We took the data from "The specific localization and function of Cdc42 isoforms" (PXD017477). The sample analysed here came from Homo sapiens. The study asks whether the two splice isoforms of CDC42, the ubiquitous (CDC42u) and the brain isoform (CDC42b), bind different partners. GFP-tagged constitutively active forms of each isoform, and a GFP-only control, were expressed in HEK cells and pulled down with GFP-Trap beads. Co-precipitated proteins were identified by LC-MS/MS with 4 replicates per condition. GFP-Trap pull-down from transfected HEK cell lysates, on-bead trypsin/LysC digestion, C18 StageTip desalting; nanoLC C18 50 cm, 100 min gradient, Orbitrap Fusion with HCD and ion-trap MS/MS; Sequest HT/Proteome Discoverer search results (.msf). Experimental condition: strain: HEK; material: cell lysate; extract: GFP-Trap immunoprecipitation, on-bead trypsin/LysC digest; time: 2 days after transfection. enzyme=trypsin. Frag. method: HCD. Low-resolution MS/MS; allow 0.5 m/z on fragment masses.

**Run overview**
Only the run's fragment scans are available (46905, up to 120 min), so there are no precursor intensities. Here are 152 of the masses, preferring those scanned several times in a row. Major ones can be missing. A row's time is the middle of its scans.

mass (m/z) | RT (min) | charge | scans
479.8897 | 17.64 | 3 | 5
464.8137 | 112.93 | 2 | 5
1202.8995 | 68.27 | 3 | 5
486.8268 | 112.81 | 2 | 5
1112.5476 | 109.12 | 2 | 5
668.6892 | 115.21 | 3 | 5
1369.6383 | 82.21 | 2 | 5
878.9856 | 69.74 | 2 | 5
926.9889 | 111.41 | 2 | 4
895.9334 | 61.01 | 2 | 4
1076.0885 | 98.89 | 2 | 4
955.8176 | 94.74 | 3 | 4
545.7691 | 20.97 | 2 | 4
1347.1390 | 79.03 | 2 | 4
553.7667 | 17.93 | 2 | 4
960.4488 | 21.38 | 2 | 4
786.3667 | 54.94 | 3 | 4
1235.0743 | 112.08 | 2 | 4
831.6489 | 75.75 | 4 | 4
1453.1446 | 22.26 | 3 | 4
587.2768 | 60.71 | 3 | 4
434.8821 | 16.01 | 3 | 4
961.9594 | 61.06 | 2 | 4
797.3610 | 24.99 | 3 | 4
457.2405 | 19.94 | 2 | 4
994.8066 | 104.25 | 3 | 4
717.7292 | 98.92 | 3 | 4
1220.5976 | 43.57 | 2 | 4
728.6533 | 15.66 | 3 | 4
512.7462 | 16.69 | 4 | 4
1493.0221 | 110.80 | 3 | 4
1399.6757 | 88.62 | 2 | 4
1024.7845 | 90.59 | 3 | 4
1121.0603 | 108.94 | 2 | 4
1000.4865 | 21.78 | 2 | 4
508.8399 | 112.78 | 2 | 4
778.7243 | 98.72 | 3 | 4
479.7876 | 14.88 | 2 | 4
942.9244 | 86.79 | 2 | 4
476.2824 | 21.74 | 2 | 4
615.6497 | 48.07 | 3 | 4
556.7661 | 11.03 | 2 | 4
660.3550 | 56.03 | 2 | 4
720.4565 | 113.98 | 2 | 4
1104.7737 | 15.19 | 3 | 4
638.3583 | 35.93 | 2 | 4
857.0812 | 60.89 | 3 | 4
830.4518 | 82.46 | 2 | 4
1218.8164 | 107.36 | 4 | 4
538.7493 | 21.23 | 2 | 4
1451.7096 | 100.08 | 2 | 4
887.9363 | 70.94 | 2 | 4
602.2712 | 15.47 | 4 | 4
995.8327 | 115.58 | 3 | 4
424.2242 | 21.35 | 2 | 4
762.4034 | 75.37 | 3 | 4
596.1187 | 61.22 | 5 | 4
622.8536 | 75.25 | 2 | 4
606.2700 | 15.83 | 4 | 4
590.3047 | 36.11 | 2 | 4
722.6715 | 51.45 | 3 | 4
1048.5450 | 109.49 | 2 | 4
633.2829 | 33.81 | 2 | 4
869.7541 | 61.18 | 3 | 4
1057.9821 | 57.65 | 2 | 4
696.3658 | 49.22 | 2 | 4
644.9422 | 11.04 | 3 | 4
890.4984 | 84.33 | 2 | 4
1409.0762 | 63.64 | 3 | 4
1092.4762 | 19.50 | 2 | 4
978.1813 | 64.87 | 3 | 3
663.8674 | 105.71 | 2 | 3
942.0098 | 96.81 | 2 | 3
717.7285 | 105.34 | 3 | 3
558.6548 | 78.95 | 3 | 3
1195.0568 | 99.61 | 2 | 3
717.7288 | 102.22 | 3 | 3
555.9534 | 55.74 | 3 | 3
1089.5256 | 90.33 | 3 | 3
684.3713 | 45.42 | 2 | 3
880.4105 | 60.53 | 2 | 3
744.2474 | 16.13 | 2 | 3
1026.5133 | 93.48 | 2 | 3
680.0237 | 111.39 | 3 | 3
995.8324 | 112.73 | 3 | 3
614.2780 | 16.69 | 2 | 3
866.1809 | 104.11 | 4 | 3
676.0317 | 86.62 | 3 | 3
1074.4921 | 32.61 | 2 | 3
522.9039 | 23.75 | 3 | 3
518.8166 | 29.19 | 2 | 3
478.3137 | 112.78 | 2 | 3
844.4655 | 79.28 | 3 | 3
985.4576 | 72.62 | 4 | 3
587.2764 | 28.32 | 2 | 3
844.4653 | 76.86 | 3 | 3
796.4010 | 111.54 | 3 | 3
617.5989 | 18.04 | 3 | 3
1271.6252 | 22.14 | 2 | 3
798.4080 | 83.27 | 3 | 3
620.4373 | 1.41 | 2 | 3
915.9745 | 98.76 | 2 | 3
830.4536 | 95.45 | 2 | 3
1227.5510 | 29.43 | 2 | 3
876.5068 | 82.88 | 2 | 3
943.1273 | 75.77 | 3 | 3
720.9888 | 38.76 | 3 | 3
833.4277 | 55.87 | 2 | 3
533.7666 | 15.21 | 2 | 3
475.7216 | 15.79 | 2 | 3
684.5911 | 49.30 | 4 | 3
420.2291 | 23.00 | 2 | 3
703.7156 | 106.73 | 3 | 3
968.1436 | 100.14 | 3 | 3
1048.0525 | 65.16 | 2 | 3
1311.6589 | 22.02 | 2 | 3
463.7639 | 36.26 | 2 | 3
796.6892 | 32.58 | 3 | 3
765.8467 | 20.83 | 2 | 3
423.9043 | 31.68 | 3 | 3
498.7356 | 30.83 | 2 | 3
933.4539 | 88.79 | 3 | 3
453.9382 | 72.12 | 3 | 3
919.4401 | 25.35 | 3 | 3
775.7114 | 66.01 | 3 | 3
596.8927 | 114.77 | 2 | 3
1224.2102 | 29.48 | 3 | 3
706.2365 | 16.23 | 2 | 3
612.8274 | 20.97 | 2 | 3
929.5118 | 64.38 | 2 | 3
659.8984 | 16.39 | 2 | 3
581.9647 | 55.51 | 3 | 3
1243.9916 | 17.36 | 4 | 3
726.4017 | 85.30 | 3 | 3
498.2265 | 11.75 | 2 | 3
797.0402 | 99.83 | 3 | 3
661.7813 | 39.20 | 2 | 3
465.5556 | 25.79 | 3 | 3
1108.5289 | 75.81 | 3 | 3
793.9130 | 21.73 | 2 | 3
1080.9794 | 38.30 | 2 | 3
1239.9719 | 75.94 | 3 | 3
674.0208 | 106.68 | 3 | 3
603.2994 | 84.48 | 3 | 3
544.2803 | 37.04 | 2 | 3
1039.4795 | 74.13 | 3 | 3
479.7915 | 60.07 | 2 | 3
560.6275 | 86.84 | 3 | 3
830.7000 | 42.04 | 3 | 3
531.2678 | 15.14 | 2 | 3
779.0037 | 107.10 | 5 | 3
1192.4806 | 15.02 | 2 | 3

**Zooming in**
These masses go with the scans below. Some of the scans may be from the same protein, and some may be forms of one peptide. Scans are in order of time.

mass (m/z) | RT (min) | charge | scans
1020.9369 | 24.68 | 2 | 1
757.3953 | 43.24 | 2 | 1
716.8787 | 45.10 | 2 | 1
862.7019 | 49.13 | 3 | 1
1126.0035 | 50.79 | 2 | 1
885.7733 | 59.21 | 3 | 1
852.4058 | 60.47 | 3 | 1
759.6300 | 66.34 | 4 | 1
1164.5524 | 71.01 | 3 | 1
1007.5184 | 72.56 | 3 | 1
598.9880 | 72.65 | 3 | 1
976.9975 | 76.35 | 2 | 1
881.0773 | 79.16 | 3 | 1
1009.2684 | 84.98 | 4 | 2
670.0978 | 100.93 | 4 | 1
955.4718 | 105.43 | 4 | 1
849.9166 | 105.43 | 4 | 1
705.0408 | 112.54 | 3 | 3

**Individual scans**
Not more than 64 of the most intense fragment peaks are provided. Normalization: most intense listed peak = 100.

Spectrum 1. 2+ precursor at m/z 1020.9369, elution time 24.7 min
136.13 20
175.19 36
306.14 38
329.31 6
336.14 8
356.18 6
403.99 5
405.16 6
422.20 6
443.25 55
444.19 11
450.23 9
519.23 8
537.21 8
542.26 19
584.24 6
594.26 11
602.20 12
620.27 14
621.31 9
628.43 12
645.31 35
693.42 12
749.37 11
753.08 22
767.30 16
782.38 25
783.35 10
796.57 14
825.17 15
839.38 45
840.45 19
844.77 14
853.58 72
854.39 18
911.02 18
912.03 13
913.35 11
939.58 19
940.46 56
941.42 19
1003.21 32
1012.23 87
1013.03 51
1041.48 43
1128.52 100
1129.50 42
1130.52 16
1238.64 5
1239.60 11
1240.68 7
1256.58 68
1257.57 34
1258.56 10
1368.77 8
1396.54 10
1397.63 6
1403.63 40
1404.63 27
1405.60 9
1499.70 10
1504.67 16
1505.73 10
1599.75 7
Matched peaks:
y1 +R	175.19
y2 +M	306.14
y3 +H	443.25
y4 +V	542.26
y5 +C	645.31
y6 +H	782.38
y7 +G	839.38
y8 +T	940.46
y9 +T	1041.48
y10 +S	1128.52
y11 +Q	1256.58
y12 +F	1403.63
y13 +T	1504.67
y13(2+)	753.08
y14(2+) +S	796.57
y15(2+) +G	825.17
y16(2+) +G	853.58
y17(2+) +D	911.02
y18(2+) +G	939.58
b3 +YGD	336.14
b5 +GG	450.23
b6 +S	537.21
b9 +TFQ	913.35
b14	1396.54
b15 +C	1499.70
y11-H2O	1238.64
y11-NH3	1239.60
y12-H2O(2+)	693.42
b6-H2O	519.23
b7-H2O	620.27
b8-H2O	767.30
a5	422.20
parent-H2O(2+)	1012.23
y3 iso1	444.19
y6 iso1	783.35
y7 iso1	840.45
y8 iso1	941.42
y10 iso1	1129.50
y11-NH3 iso1	1240.68
y11 iso1	1257.57
b14 iso1	1397.63
y12 iso1	1404.63
y13 iso1	1505.73
Proposed peptides:
  YGDGGSTFQSTTGHCVHMR [fairly confident, 90%]
Source protein: Heterogeneous nuclear ribonucleoprotein H (HNRNPH1, P31943)

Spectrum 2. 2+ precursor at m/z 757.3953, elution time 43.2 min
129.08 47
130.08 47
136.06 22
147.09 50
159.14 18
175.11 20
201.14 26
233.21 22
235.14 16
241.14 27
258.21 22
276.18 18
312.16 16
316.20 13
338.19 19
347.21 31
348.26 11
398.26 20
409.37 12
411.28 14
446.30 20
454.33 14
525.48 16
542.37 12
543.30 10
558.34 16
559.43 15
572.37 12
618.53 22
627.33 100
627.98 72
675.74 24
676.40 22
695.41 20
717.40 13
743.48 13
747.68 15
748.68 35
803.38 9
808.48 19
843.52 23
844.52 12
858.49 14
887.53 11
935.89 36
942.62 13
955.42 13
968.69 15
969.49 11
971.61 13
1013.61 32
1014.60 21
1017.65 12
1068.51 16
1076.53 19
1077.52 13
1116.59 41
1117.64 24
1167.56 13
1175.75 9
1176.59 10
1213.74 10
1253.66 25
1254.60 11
Matched peaks:
y1 +K	147.09
y2 +E	276.18
y3 +A	347.21
y4 +V	446.30
y8	843.52
y9 +V	942.62
y10 +A	1013.61
y11 +C	1116.59
y12 +H	1253.66
y12(2+)	627.33
b3 +YPH	398.26
b5 +CA	572.37
b9	955.42
b10 +L	1068.51
b11 +V	1167.56
y1-H2O	129.08
y1-NH3	130.08
y5-NH3	542.37
a2	233.21
parent-H2O(2+)	748.68
y8 iso1	844.52
y10 iso1	1014.60
y11 iso1	1117.64
y12 iso1	1254.60
Proposed peptides:
  YPHCAVNGLLVAEK [fairly confident, 90%]
Source protein: ER membrane protein complex subunit 8 (EMC8, O43402)

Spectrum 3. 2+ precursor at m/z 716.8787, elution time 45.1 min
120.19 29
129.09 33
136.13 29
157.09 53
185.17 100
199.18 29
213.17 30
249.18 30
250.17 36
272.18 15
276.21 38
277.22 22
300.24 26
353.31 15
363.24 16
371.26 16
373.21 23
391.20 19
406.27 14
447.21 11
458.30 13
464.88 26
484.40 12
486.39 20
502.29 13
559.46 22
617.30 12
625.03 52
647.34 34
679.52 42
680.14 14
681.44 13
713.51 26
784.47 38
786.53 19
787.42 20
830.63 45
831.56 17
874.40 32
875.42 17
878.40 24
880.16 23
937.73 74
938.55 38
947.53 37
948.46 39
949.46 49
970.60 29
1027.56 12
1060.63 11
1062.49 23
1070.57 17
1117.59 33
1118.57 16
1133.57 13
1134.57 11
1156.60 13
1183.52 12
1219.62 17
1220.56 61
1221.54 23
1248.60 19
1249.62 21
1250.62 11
Matched peaks:
y2 +CK	250.17
y3 +L	363.24
y6 +GQV	647.34
y7 +H	784.47
y8 +Y	947.53
y9 +L	1060.63
y10 +G	1117.59
y10(2+)	559.46
y11 +M	1248.60
y11(2+)	625.03
y12(2+) +L	681.44
b2 +AL	185.17
b4 +MG	373.21
b5 +L	486.39
b7 +YH	786.53
b10 +GQV	1070.57
b11 +L	1183.52
y1-H2O	129.09
a2	157.09
a5	458.30
immonium Y	136.13
y10 iso1	1118.57
Proposed peptides:
  ALMGLYHGQVLCK [fairly confident, 90%]
Source protein: Trifunctional enzyme subunit alpha, mitochondrial (HADHA, P40939)

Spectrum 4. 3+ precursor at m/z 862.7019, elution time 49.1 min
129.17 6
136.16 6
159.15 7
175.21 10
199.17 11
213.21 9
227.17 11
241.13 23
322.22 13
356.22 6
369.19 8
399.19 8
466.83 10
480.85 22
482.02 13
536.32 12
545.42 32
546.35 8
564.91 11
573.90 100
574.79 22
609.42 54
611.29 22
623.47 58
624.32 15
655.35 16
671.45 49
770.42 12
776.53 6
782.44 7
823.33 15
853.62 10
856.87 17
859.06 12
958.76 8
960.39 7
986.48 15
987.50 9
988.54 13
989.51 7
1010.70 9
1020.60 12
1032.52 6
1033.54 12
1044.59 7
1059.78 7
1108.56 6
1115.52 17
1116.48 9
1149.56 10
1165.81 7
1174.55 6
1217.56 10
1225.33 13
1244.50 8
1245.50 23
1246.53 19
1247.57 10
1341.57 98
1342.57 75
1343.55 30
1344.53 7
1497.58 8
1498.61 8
Matched peaks:
y1 +R	175.21
y2 +F	322.22
y5 +FGE	655.35
y6 +D	770.42
y8 +TD	986.48
y9 +E	1115.52
y10 +E	1244.50
y11 +P	1341.57
y11(2+)	671.45
y13 +GV	1497.58
y17(2+)	988.54
y21(2+)	1225.33
b2 +HC	241.13
b3 +Q	369.19
b5 +LE	611.29
b7 +PD	823.33
b8 +H	960.39
b8(2+)	480.85
b9(2+) +E	545.42
b10(2+) +G	573.90
b11 +V	1245.50
b11(2+)	623.47
parent-H2O(3+)	856.87
y8 iso1	987.50
y9 iso1	1116.48
b11 iso1	1246.53
y13 iso1	1498.61
Proposed peptides:
  HCQLEPDHEGVPEETDDFGEFR [fairly confident, 90%]
Source protein: Transportin-3 (TNPO3, Q9Y5L0)

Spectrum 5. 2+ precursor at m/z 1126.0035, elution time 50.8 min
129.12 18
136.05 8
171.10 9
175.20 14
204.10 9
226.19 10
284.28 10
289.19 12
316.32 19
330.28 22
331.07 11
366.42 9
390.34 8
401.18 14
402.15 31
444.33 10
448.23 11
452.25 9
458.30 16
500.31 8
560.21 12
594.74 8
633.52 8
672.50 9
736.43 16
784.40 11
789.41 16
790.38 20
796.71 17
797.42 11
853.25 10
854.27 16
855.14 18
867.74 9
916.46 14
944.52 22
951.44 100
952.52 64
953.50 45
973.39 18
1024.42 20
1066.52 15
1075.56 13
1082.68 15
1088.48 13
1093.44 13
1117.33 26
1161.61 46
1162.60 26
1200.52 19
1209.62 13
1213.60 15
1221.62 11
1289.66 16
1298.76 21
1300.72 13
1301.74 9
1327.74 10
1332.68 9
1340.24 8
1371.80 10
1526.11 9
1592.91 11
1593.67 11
Matched peaks:
y1 +R	175.20
y2 +N	289.19
y3 +I	402.15
y6 +SWD	790.38
y8 +AY	1024.42
y9 +H	1161.61
y10 +K	1289.66
y13 +SSE	1592.91
b2 +WE	316.32
b11	1298.76
y4-NH3	500.31
b8-H2O	944.52
b10-H2O	1209.62
a3	401.18
parent-H2O(2+)	1117.33
immonium Y	136.05
y9 iso1	1162.60
Proposed peptides:
  WELDDSSEKHAYSWDINR [confident, 99%]
Source protein: Nuclear pore complex protein Nup133 (NUP133, Q8WUM0)

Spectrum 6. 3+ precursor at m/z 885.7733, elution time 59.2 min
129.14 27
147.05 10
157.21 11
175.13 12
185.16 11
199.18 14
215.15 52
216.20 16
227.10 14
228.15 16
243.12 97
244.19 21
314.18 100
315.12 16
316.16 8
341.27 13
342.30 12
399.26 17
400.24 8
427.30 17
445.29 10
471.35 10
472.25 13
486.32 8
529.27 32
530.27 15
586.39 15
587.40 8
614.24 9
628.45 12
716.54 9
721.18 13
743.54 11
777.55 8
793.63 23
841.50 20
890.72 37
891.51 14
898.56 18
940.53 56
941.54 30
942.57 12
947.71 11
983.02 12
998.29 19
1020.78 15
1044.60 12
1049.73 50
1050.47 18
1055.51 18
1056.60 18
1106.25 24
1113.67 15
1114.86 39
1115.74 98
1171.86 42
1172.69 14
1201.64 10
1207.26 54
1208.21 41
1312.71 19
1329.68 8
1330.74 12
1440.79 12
Matched peaks:
y1 +K	147.05
y4 +PEV	472.25
y5 +G	529.27
y6 +V	628.45
y9 +PTN	940.53
y10 +D	1055.51
y12 +QE	1312.71
y13 +K	1440.79
y13(2+)	721.18
y14(2+) +I	777.55
y16(2+) +PE	890.72
y17(2+) +N	947.71
y18(2+) +T	998.29
y19(2+) +C	1049.73
y20(2+) +M	1114.86
y21(2+) +L	1171.86
y22(2+) +A	1207.26
b2 +LE	243.12
b3 +A	314.18
b4 +L	427.30
y1-H2O	129.14
y2-H2O	228.15
a2	215.15
a4	399.26
y5 iso1	530.27
y9 iso1	941.54
Proposed peptides:
  LEALMCTNPEIKQEDPTNVGPEVK [fairly confident, 90%]
Source protein: Constitutive coactivator of peroxisome proliferator-activated receptor gamma (FAM120B, Q96EK7)

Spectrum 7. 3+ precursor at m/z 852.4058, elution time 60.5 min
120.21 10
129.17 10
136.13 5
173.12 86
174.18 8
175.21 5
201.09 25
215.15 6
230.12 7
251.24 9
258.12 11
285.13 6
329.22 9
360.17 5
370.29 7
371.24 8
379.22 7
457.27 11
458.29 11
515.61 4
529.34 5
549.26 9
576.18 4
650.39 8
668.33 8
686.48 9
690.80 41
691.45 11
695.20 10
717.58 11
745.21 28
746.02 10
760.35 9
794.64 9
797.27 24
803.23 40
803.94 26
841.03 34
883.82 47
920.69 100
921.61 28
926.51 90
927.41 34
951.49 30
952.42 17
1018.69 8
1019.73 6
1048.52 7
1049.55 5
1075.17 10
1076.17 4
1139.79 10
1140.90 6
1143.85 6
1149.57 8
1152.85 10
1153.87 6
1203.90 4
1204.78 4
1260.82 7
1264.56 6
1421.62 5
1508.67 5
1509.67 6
Matched peaks: none
Proposed peptides: no reliable match

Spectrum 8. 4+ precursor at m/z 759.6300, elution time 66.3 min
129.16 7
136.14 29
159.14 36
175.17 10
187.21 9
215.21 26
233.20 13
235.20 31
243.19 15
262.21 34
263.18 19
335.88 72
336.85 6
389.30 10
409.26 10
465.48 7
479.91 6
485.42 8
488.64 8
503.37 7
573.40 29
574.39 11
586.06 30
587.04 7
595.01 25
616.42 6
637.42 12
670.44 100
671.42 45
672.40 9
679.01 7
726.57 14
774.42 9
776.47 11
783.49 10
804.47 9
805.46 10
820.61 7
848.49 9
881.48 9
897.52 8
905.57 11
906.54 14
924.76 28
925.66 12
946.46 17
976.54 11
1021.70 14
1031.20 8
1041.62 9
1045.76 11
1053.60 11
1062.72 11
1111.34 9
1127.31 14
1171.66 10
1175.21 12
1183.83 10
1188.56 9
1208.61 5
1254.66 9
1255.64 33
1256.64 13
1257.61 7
Matched peaks:
y1 +R	175.17
y2 +S	262.21
y5 +PVD	573.40
y6 +P	670.44
y6(2+)	335.88
y7 +L	783.49
y8 +Y	946.46
y10 +FD	1208.61
y16(2+)	924.76
b2 +EL	243.19
b7	848.49
b8 +Q	976.54
b8(2+)	488.64
b10 +PD	1188.56
b10(2+)	595.01
b12(2+) +PA	679.01
b18(2+)	1045.76
b19(2+) +Y	1127.31
b20(2+) +L	1183.83
y18-H2O(2+)	1021.70
b10-NH3	1171.66
b13-H2O(2+)	726.57
b16-H2O(2+)	905.57
a2	215.21
immonium Y	136.14
y6 iso1	671.42
Proposed peptides:
  ELLSMHHQPDPALTKEFDYLPPVDSR [confident, 99%]
Source protein: Ubiquitin carboxyl-terminal hydrolase 24 (USP24, Q9UPU5)

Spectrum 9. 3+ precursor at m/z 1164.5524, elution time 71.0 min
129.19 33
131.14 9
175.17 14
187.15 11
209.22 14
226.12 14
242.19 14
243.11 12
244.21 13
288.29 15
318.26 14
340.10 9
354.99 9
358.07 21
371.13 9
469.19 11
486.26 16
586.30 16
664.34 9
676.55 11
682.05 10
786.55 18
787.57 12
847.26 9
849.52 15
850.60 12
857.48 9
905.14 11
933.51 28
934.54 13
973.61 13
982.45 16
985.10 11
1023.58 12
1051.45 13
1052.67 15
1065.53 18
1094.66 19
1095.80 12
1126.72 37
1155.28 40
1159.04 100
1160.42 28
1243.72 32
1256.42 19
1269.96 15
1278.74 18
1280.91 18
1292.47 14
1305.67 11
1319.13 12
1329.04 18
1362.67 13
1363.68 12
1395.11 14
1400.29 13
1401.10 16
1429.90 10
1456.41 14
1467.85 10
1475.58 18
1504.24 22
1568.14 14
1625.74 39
Matched peaks: none
Proposed peptides: no confident match

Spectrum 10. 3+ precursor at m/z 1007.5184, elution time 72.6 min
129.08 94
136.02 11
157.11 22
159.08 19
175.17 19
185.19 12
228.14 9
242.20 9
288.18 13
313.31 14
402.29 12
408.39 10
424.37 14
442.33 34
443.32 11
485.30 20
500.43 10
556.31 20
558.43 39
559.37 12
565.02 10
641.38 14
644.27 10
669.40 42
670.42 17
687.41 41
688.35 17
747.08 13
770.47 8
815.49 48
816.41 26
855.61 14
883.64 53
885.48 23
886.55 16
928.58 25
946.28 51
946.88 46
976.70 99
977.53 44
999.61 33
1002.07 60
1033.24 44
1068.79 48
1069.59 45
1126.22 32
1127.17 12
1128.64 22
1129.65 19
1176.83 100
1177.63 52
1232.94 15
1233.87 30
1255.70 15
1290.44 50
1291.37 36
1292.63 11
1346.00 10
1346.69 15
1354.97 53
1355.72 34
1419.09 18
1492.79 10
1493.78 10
Matched peaks:
y1 +R	175.17
y2 +I	288.18
y3 +N	402.29
y5 +GV	558.43
y6 +E	687.41
y7 +K	815.49
y7(2+)	408.39
y8 +I	928.58
y9 +A	999.61
y9(2+)	500.43
y10 +E	1128.64
y10(2+)	565.02
y13 +SNY	1492.79
y13(2+)	747.08
y16(2+) +GSE	883.64
y17(2+) +W	976.70
y18(2+) +I	1033.24
y19(2+) +A	1068.79
y20(2+) +D	1126.22
y21(2+) +T	1176.83
y22(2+) +I	1232.94
y23(2+) +N	1290.44
y24(2+) +E	1354.97
y25(2+) +K	1419.09
y25(3+)	946.28
b2 +AL	185.19
b3 +K	313.31
b4 +E	442.33
b5 +N	556.31
b6 +I	669.40
b7 +T	770.47
b8 +D	885.48
b11 +AIW	1255.70
b17(2+)	946.88
a6	641.38
immonium Y	136.02
immonium W	159.08
y5 iso1	559.37
b6 iso1	670.42
y6 iso1	688.35
y7 iso1	816.41
b8 iso1	886.55
y10 iso1	1129.65
y13 iso1	1493.78
Proposed peptides:
  ALKENITDAIWGSESNYEAIKEGVNIR [confident, 99%]
Source protein: Nuclear pore complex protein Nup133 (NUP133, Q8WUM0)

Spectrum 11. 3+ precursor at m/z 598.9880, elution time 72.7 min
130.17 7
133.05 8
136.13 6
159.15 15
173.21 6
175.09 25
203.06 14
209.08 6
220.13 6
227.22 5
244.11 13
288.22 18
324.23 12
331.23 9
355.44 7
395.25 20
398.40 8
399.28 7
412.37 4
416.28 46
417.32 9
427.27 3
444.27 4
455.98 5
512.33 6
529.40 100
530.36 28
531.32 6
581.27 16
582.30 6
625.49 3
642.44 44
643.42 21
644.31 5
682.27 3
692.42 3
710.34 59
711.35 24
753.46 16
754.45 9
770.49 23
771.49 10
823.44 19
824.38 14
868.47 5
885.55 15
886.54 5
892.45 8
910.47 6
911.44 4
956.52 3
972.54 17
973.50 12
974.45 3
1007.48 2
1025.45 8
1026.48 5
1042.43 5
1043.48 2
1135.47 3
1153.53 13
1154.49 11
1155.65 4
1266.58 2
Matched peaks:
y1 +R	175.09
y2 +I	288.22
y3 +Q	416.28
y4 +L	529.40
y5 +L	642.44
y6 +Q	770.49
y7 +D	885.55
y8 +S	972.54
b3 +SVH	324.23
b4 +A	395.25
b5 +W	581.27
b6 +E	710.34
b7 +I	823.44
b7(2+)	412.37
b8 +S	910.47
b8(2+)	455.98
b9 +D	1025.45
b10 +Q	1153.53
b11 +L	1266.58
y4-NH3	512.33
y6-NH3	753.46
y7-NH3	868.47
b8-H2O	892.45
b9-H2O	1007.48
immonium W	159.15
y3 iso1	417.32
y4 iso1	530.36
b5 iso1	582.30
y5 iso1	643.42
b6 iso1	711.35
y6 iso1	771.49
y7 iso1	886.54
b8 iso1	911.44
y8 iso1	973.50
b9 iso1	1026.48
b10 iso1	1154.49
Proposed peptides:
  SVHAWEISDQLLQIR [confident, 99%]
Source protein: Transportin-3 (TNPO3, Q9Y5L0)

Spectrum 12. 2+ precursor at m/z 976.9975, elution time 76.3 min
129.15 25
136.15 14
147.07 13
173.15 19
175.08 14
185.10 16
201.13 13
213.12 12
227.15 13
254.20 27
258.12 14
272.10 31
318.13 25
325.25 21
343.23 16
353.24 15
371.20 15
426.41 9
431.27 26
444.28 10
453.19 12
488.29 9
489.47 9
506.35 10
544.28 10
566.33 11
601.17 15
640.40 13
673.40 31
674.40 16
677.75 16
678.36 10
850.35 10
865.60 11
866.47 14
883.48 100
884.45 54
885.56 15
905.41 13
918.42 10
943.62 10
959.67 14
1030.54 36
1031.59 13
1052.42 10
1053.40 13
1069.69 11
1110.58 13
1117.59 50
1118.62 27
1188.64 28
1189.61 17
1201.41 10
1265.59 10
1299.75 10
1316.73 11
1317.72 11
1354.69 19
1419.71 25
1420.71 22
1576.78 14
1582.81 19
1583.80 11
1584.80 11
Matched peaks:
y1 +K	147.07
y3 +GN	318.13
y4 +I	431.27
y5 +I	544.28
y9	883.48
y10 +F	1030.54
y11 +S	1117.59
y12 +A	1188.64
y13 +Q	1316.73
y14 +C	1419.71
y15 +Y	1582.81
b3 +LGT	272.10
b4 +V	371.20
y1-H2O	129.15
y6-H2O	640.40
y9-NH3	866.47
b3-H2O	254.20
b4-H2O	353.24
b9-H2O	905.41
b10-H2O	1052.42
b10-NH3	1053.40
a4	343.23
a5	506.35
immonium Y	136.15
y9 iso1	884.45
y10 iso1	1031.59
y11 iso1	1118.62
y12 iso1	1189.61
y13 iso1	1317.72
y14 iso1	1420.71
y15 iso1	1583.80
Proposed peptides:
  LGTVYCQASFPGANIIGNK [fairly confident, 90%]
Source protein: Glucocorticoid receptor (NR3C1, P04150)

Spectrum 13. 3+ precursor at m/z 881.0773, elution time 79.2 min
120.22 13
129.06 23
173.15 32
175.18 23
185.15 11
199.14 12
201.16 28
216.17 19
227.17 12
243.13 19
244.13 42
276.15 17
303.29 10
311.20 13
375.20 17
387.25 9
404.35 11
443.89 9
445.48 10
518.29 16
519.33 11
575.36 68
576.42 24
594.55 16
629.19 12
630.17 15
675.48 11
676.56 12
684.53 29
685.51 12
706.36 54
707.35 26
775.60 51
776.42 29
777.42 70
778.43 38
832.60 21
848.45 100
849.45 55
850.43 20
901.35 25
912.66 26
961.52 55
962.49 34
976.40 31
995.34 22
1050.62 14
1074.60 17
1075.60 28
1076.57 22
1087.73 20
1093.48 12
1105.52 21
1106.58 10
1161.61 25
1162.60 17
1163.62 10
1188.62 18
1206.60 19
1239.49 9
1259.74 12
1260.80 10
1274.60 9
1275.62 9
Matched peaks:
y1 +R	175.18
y2 +Q	303.29
y3 +T	404.35
y4 +N	518.29
y5 +G	575.36
y6 +M	706.36
y7 +A	777.42
y8 +A	848.45
y9 +L	961.52
y10 +L	1074.60
y11 +S	1161.61
y12 +L	1274.60
y14(2+) +FQ	775.60
b2 +NE	244.13
b3 +M	375.20
b10	1239.49
b11(2+) +Q	684.53
y3-NH3	387.25
b11-H2O(2+)	675.48
a2	216.17
immonium F	120.22
y5 iso1	576.42
y6 iso1	707.35
y7 iso1	778.43
y9 iso1	962.49
y11 iso1	1162.60
Proposed peptides:
  NEMNCKEDQFQLSLLAAMGNTQR [fairly confident, 90%]
Source protein: Coatomer subunit beta (COPB1, P53618)

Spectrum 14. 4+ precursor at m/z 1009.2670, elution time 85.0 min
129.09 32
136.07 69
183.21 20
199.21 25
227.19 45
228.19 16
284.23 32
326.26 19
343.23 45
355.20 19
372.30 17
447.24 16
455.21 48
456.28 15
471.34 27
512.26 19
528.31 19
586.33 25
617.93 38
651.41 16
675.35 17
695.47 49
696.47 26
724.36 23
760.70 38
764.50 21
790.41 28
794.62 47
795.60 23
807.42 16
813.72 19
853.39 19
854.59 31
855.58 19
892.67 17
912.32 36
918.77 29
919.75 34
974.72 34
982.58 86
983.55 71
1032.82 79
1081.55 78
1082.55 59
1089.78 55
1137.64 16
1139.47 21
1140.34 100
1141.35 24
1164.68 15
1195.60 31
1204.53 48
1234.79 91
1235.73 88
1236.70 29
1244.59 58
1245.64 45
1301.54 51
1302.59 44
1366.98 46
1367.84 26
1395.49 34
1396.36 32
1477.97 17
Matched peaks:
y3 +PVK	343.23
y4 +K	471.34
y7 +PII	794.62
y10 +LTE	1137.64
y11 +P	1234.79
y11(2+)	617.93
y14(2+) +DTQ(deam)	790.41
y16(2+) +EE	919.75
y18(2+) +VQ	1032.82
y19(2+) +I	1089.78
y20(2+) +T	1140.34
y20(3+)	760.70
y21(2+) +E	1204.53
b3 +KYY	455.21
b6 +PTA	724.36
b7 +E	853.39
b8 +E	982.58
b9 +V	1081.55
b10 +Y	1244.59
b11 +G	1301.54
b11(2+)	651.41
b13(2+) +PE	764.50
y1-H2O	129.09
y3-NH3	326.26
immonium Y	136.07
b3 iso1	456.28
y7 iso1	795.60
b9 iso1	1082.55
y11 iso1	1235.73
b10 iso1	1245.64
b11 iso1	1302.59
Proposed peptides:
  KYYPTAEEVYGPEVETIVQEEDTQ(deam)PLTEPIIKPVK [tentative, 50%]
  KYYPTAEEVYGPEVETIVQ(deam)EEDTQPLTEPIIKPVK [tentative, 45%]
Source protein: 116 kDa U5 small nuclear ribonucleoprotein component (EFTUD2, Q15029)

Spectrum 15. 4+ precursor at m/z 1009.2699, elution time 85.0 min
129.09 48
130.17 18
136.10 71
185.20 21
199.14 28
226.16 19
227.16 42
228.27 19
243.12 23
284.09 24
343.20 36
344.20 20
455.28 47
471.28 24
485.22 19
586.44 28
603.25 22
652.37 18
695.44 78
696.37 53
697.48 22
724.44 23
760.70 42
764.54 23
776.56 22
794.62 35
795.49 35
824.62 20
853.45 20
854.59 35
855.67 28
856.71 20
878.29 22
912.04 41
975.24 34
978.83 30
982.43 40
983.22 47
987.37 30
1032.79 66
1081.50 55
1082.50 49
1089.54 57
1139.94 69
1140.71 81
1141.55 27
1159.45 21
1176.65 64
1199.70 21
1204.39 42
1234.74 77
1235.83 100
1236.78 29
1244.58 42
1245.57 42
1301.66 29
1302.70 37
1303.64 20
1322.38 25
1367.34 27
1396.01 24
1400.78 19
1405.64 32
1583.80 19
Matched peaks:
y3 +PVK	343.20
y4 +K	471.28
y6 +II	697.48
y7 +P	794.62
y11	1234.74
y15(2+)	854.59
y17(2+) +QE	983.22
y18(2+) +V	1032.79
y19(2+) +I	1089.54
y20(2+) +T	1139.94
y21(2+) +E	1204.39
y34(3+)	1302.70
b3 +KYY	455.28
b6 +PTA	724.44
b7 +E	853.45
b8 +E	982.43
b9 +V	1081.50
b10 +Y	1244.58
b11 +G	1301.66
b13(2+) +PE	764.54
b15(2+) +VE	878.29
y1-H2O	129.09
y7-H2O	776.56
immonium Y	136.10
Proposed peptides:
  KYYPTAEEVYGPEVETIVQEEDTQPLTEPIIKPVK with an M+1 precursor [leaning, 75%]
  KYYPTAEEVYGPEVETIVQ(deam)EEDTQPLTEPIIKPVK [doubtful, 10%]
  something unlisted [doubtful, 15%]
Source protein: 116 kDa U5 small nuclear ribonucleoprotein component (EFTUD2, Q15029)

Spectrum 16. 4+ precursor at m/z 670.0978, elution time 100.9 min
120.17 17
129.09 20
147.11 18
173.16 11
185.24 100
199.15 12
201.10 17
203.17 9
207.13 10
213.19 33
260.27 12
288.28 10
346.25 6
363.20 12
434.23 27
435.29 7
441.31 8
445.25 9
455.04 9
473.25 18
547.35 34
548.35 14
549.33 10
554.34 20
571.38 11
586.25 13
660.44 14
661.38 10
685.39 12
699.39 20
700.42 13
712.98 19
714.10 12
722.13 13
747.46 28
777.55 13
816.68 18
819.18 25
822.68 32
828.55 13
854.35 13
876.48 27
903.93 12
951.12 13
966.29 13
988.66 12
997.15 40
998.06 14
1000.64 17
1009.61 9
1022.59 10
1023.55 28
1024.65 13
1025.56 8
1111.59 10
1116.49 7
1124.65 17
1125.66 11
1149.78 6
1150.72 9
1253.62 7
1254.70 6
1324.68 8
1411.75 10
Matched peaks:
y1 +K	147.11
y2 +L	260.27
y3 +C	363.20
y4 +A	434.23
y5 +L	547.35
y6 +L	660.44
y7 +S	747.46
y8 +E	876.48
y9 +F	1023.55
y10 +T	1124.65
y11 +E	1253.62
y12 +A	1324.68
y13 +S	1411.75
y18(2+)	997.15
y20(2+) +TH	1116.49
y22(3+) +SF	822.68
b2 +VL	213.19
b6	685.39
b13(2+)	712.98
b14(2+) +E	777.55
b17(2+) +TFE	966.29
b18(2+) +S	1009.61
y1-H2O	129.09
y3-NH3	346.25
b10-H2O	1111.59
b18-H2O(2+)	1000.64
a2	185.24
immonium F	120.17
y4 iso1	435.29
y9 iso1	1024.65
y10 iso1	1125.66
y11 iso1	1254.70
Proposed peptides:
  VLSFTHPISFHSAETFESLLACLK [fairly confident, 90%]
Source protein: Sister chromatid cohesion protein PDS5 homolog B (PDS5B, Q9NTI5)

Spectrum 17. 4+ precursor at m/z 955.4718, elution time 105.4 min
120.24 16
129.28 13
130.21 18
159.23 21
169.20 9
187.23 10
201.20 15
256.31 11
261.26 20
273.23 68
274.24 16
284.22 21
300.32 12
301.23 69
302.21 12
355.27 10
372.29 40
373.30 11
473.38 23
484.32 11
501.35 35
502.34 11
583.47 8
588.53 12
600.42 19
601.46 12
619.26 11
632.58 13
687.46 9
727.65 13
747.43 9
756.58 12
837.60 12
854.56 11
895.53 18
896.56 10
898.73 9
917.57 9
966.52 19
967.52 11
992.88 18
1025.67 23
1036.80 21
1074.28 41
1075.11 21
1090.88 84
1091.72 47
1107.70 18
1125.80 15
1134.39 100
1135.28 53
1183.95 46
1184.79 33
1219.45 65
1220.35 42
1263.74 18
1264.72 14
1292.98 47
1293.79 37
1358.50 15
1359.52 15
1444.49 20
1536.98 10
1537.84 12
Matched peaks:
y2 +NK	261.26
y4 +LV	473.38
y5 +D	588.53
y6 +V	687.46
y11	1263.74
y11(2+)	632.58
y15(2+)	898.73
y17(2+) +ST	992.88
y19(2+) +PV	1090.88
y20(2+) +S	1134.39
y20(3+)	756.58
y21(2+) +V	1183.95
y22(2+) +A	1219.45
y23(2+) +F	1292.98
y24(2+) +M	1358.50
y28(2+)	1536.98
y29(3+) +F	1074.28
b2 +NW	301.23
b3 +A	372.29
b4 +E	501.35
b5 +V	600.42
b6 +F	747.43
y1-H2O	129.28
y1-NH3	130.21
b2-NH3	284.22
b3-NH3	355.27
b4-NH3	484.32
a2	273.23
y19(3+) or b13(2+)	727.65
immonium F	120.24
immonium W	159.23
b3 iso1	373.30
b4 iso1	502.34
y11 iso1	1264.72
Proposed peptides:
  NWAEVFGEGNMFAVSPVSTFQKEPHGWVVDLVNK [confident, 99%]
Source protein: Ubiquitin carboxyl-terminal hydrolase 24 (USP24, Q9UPU5)

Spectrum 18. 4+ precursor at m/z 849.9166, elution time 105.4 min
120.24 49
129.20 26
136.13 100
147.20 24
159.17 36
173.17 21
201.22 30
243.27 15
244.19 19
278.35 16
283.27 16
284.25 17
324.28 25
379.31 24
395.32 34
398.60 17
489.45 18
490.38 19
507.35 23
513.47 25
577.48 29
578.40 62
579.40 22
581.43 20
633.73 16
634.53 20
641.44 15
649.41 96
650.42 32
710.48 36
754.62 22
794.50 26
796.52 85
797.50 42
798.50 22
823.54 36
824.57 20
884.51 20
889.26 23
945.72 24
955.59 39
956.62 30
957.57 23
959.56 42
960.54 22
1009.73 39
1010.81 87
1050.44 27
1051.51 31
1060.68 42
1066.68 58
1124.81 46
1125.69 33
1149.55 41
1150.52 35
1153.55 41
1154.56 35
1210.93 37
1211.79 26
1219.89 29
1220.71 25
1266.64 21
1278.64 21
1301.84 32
Against scan 11, the neutral mass is about 1601.70 Da heavier. Recurring here: scan 11's b3, b4, b5, b6, b7, b10 and b11.
Matched peaks:
y1 +K	147.20
y2 +M	278.35
y3 +T	379.31
y4 +Q	507.35
y5 +A	578.40
y6 +A	649.41
y7 +F	796.52
y8 +Y	959.56
y10 +SC	1149.55
y11 +E	1278.64
y16(2+)	945.72
y17(2+) +Q	1009.73
b3 +SVH	324.28
b4 +A	395.32
b5 +W	581.43
b6 +E	710.48
b7 +I	823.54
b9(2+) +SD	513.47
b10 +Q	1153.55
b10(2+)	577.48
b11 +L	1266.64
b13(2+) +LQ	754.62
b17(2+)	1010.81
b19(2+) +VE	1124.81
b21(2+) +SC	1219.89
y1-H2O	129.20
y4-NH3	490.38
b15(2+) or y15(2+)	889.26
immonium F	120.24
immonium Y	136.13
immonium W	159.17
y5 iso1	579.40
y6 iso1	650.42
y7 iso1	797.50
b7 iso1	824.57
y8 iso1	960.54
y10 iso1	1150.52
b10 iso1	1154.56
Proposed peptides:
  SVHAWEISDQLLQIRQDVESCYFAAQTMK [fairly confident, 90%]
Source protein: Transportin-3 (TNPO3, Q9Y5L0)

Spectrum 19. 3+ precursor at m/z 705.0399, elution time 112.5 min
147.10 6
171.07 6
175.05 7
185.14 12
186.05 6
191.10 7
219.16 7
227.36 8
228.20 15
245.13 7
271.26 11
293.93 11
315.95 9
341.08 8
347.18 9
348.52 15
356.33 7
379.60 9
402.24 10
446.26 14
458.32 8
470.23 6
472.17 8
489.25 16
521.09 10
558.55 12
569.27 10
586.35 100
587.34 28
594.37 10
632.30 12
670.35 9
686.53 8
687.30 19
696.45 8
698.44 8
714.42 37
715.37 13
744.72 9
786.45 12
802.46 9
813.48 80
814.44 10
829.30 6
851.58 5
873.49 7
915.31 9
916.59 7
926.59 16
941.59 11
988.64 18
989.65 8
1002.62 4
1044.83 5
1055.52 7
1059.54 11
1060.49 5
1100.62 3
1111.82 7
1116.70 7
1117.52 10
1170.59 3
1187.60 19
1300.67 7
Matched peaks:
y1 +K	147.10
y2 +F	293.93
y6	714.42
y7 +V	813.48
b2 +LG	171.07
b4(2+) +EH	219.16
b11	1300.67
y4-H2O	446.26
y6-H2O	696.45
y10(2+) or b10(2+)	586.35
y6 iso1	715.37
y7 iso1	814.44
Proposed peptides:
  LGEHLYKTNDEVIHGIFK [doubtful, 25%]
  something unlisted [leaning, 75%]
Source protein: Transportin-3 (TNPO3, Q9Y5L0), if the peptide is right

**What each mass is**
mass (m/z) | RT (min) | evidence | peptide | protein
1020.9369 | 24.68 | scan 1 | YGDGGSTFQSTTGHCVHMR | HNRNPH1
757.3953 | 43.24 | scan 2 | YPHCAVNGLLVAEK | EMC8
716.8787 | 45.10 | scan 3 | ALMGLYHGQVLCK | HADHA
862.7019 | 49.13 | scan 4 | HCQLEPDHEGVPEETDDFGEFR | TNPO3
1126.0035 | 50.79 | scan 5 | WELDDSSEKHAYSWDINR | NUP133
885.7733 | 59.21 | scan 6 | LEALMCTNPEIKQEDPTNVGPEVK | FAM120B
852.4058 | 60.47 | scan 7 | unlabelled | -
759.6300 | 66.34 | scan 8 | ELLSMHHQPDPALTKEFDYLPPVDSR | USP24
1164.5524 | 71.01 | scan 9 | unlabelled | -
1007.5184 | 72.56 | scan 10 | ALKENITDAIWGSESNYEAIKEGVNIR | NUP133
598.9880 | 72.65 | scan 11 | SVHAWEISDQLLQIR | TNPO3
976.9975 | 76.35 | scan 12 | LGTVYCQASFPGANIIGNK | NR3C1
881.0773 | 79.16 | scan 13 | NEMNCKEDQFQLSLLAAMGNTQR | COPB1
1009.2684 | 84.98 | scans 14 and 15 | KYYPTAEEVYGPEVETIVQEEDTQPLTEPIIKPVK with an M+1 precursor (uncertain) | EFTUD2
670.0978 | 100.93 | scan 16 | VLSFTHPISFHSAETFESLLACLK | PDS5B
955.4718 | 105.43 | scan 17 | NWAEVFGEGNMFAVSPVSTFQKEPHGWVVDLVNK | USP24
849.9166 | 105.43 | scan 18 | SVHAWEISDQLLQIRQDVESCYFAAQTMK | TNPO3
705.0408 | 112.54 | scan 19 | LGEHLYKTNDEVIHGIFK (only a guess) | TNPO3, if the peptide is right

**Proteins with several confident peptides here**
- Scans 4, 11 and 18: 3 peptides of Transportin-3 (TNPO3, Q9Y5L0). These scans cover residues 40-68 and 379-400 of its 923 residues. Scan 19 may belong here too.
- Scans 5 and 10: 2 peptides of Nuclear pore complex protein Nup133 (NUP133, Q8WUM0). These scans cover residues 297-341 of its 1156 residues.
- Scans 8 and 17: 2 peptides of Ubiquitin carboxyl-terminal hydrolase 24 (USP24, Q9UPU5). These scans cover residues 254-287 and 1658-1683 of its 2620 residues.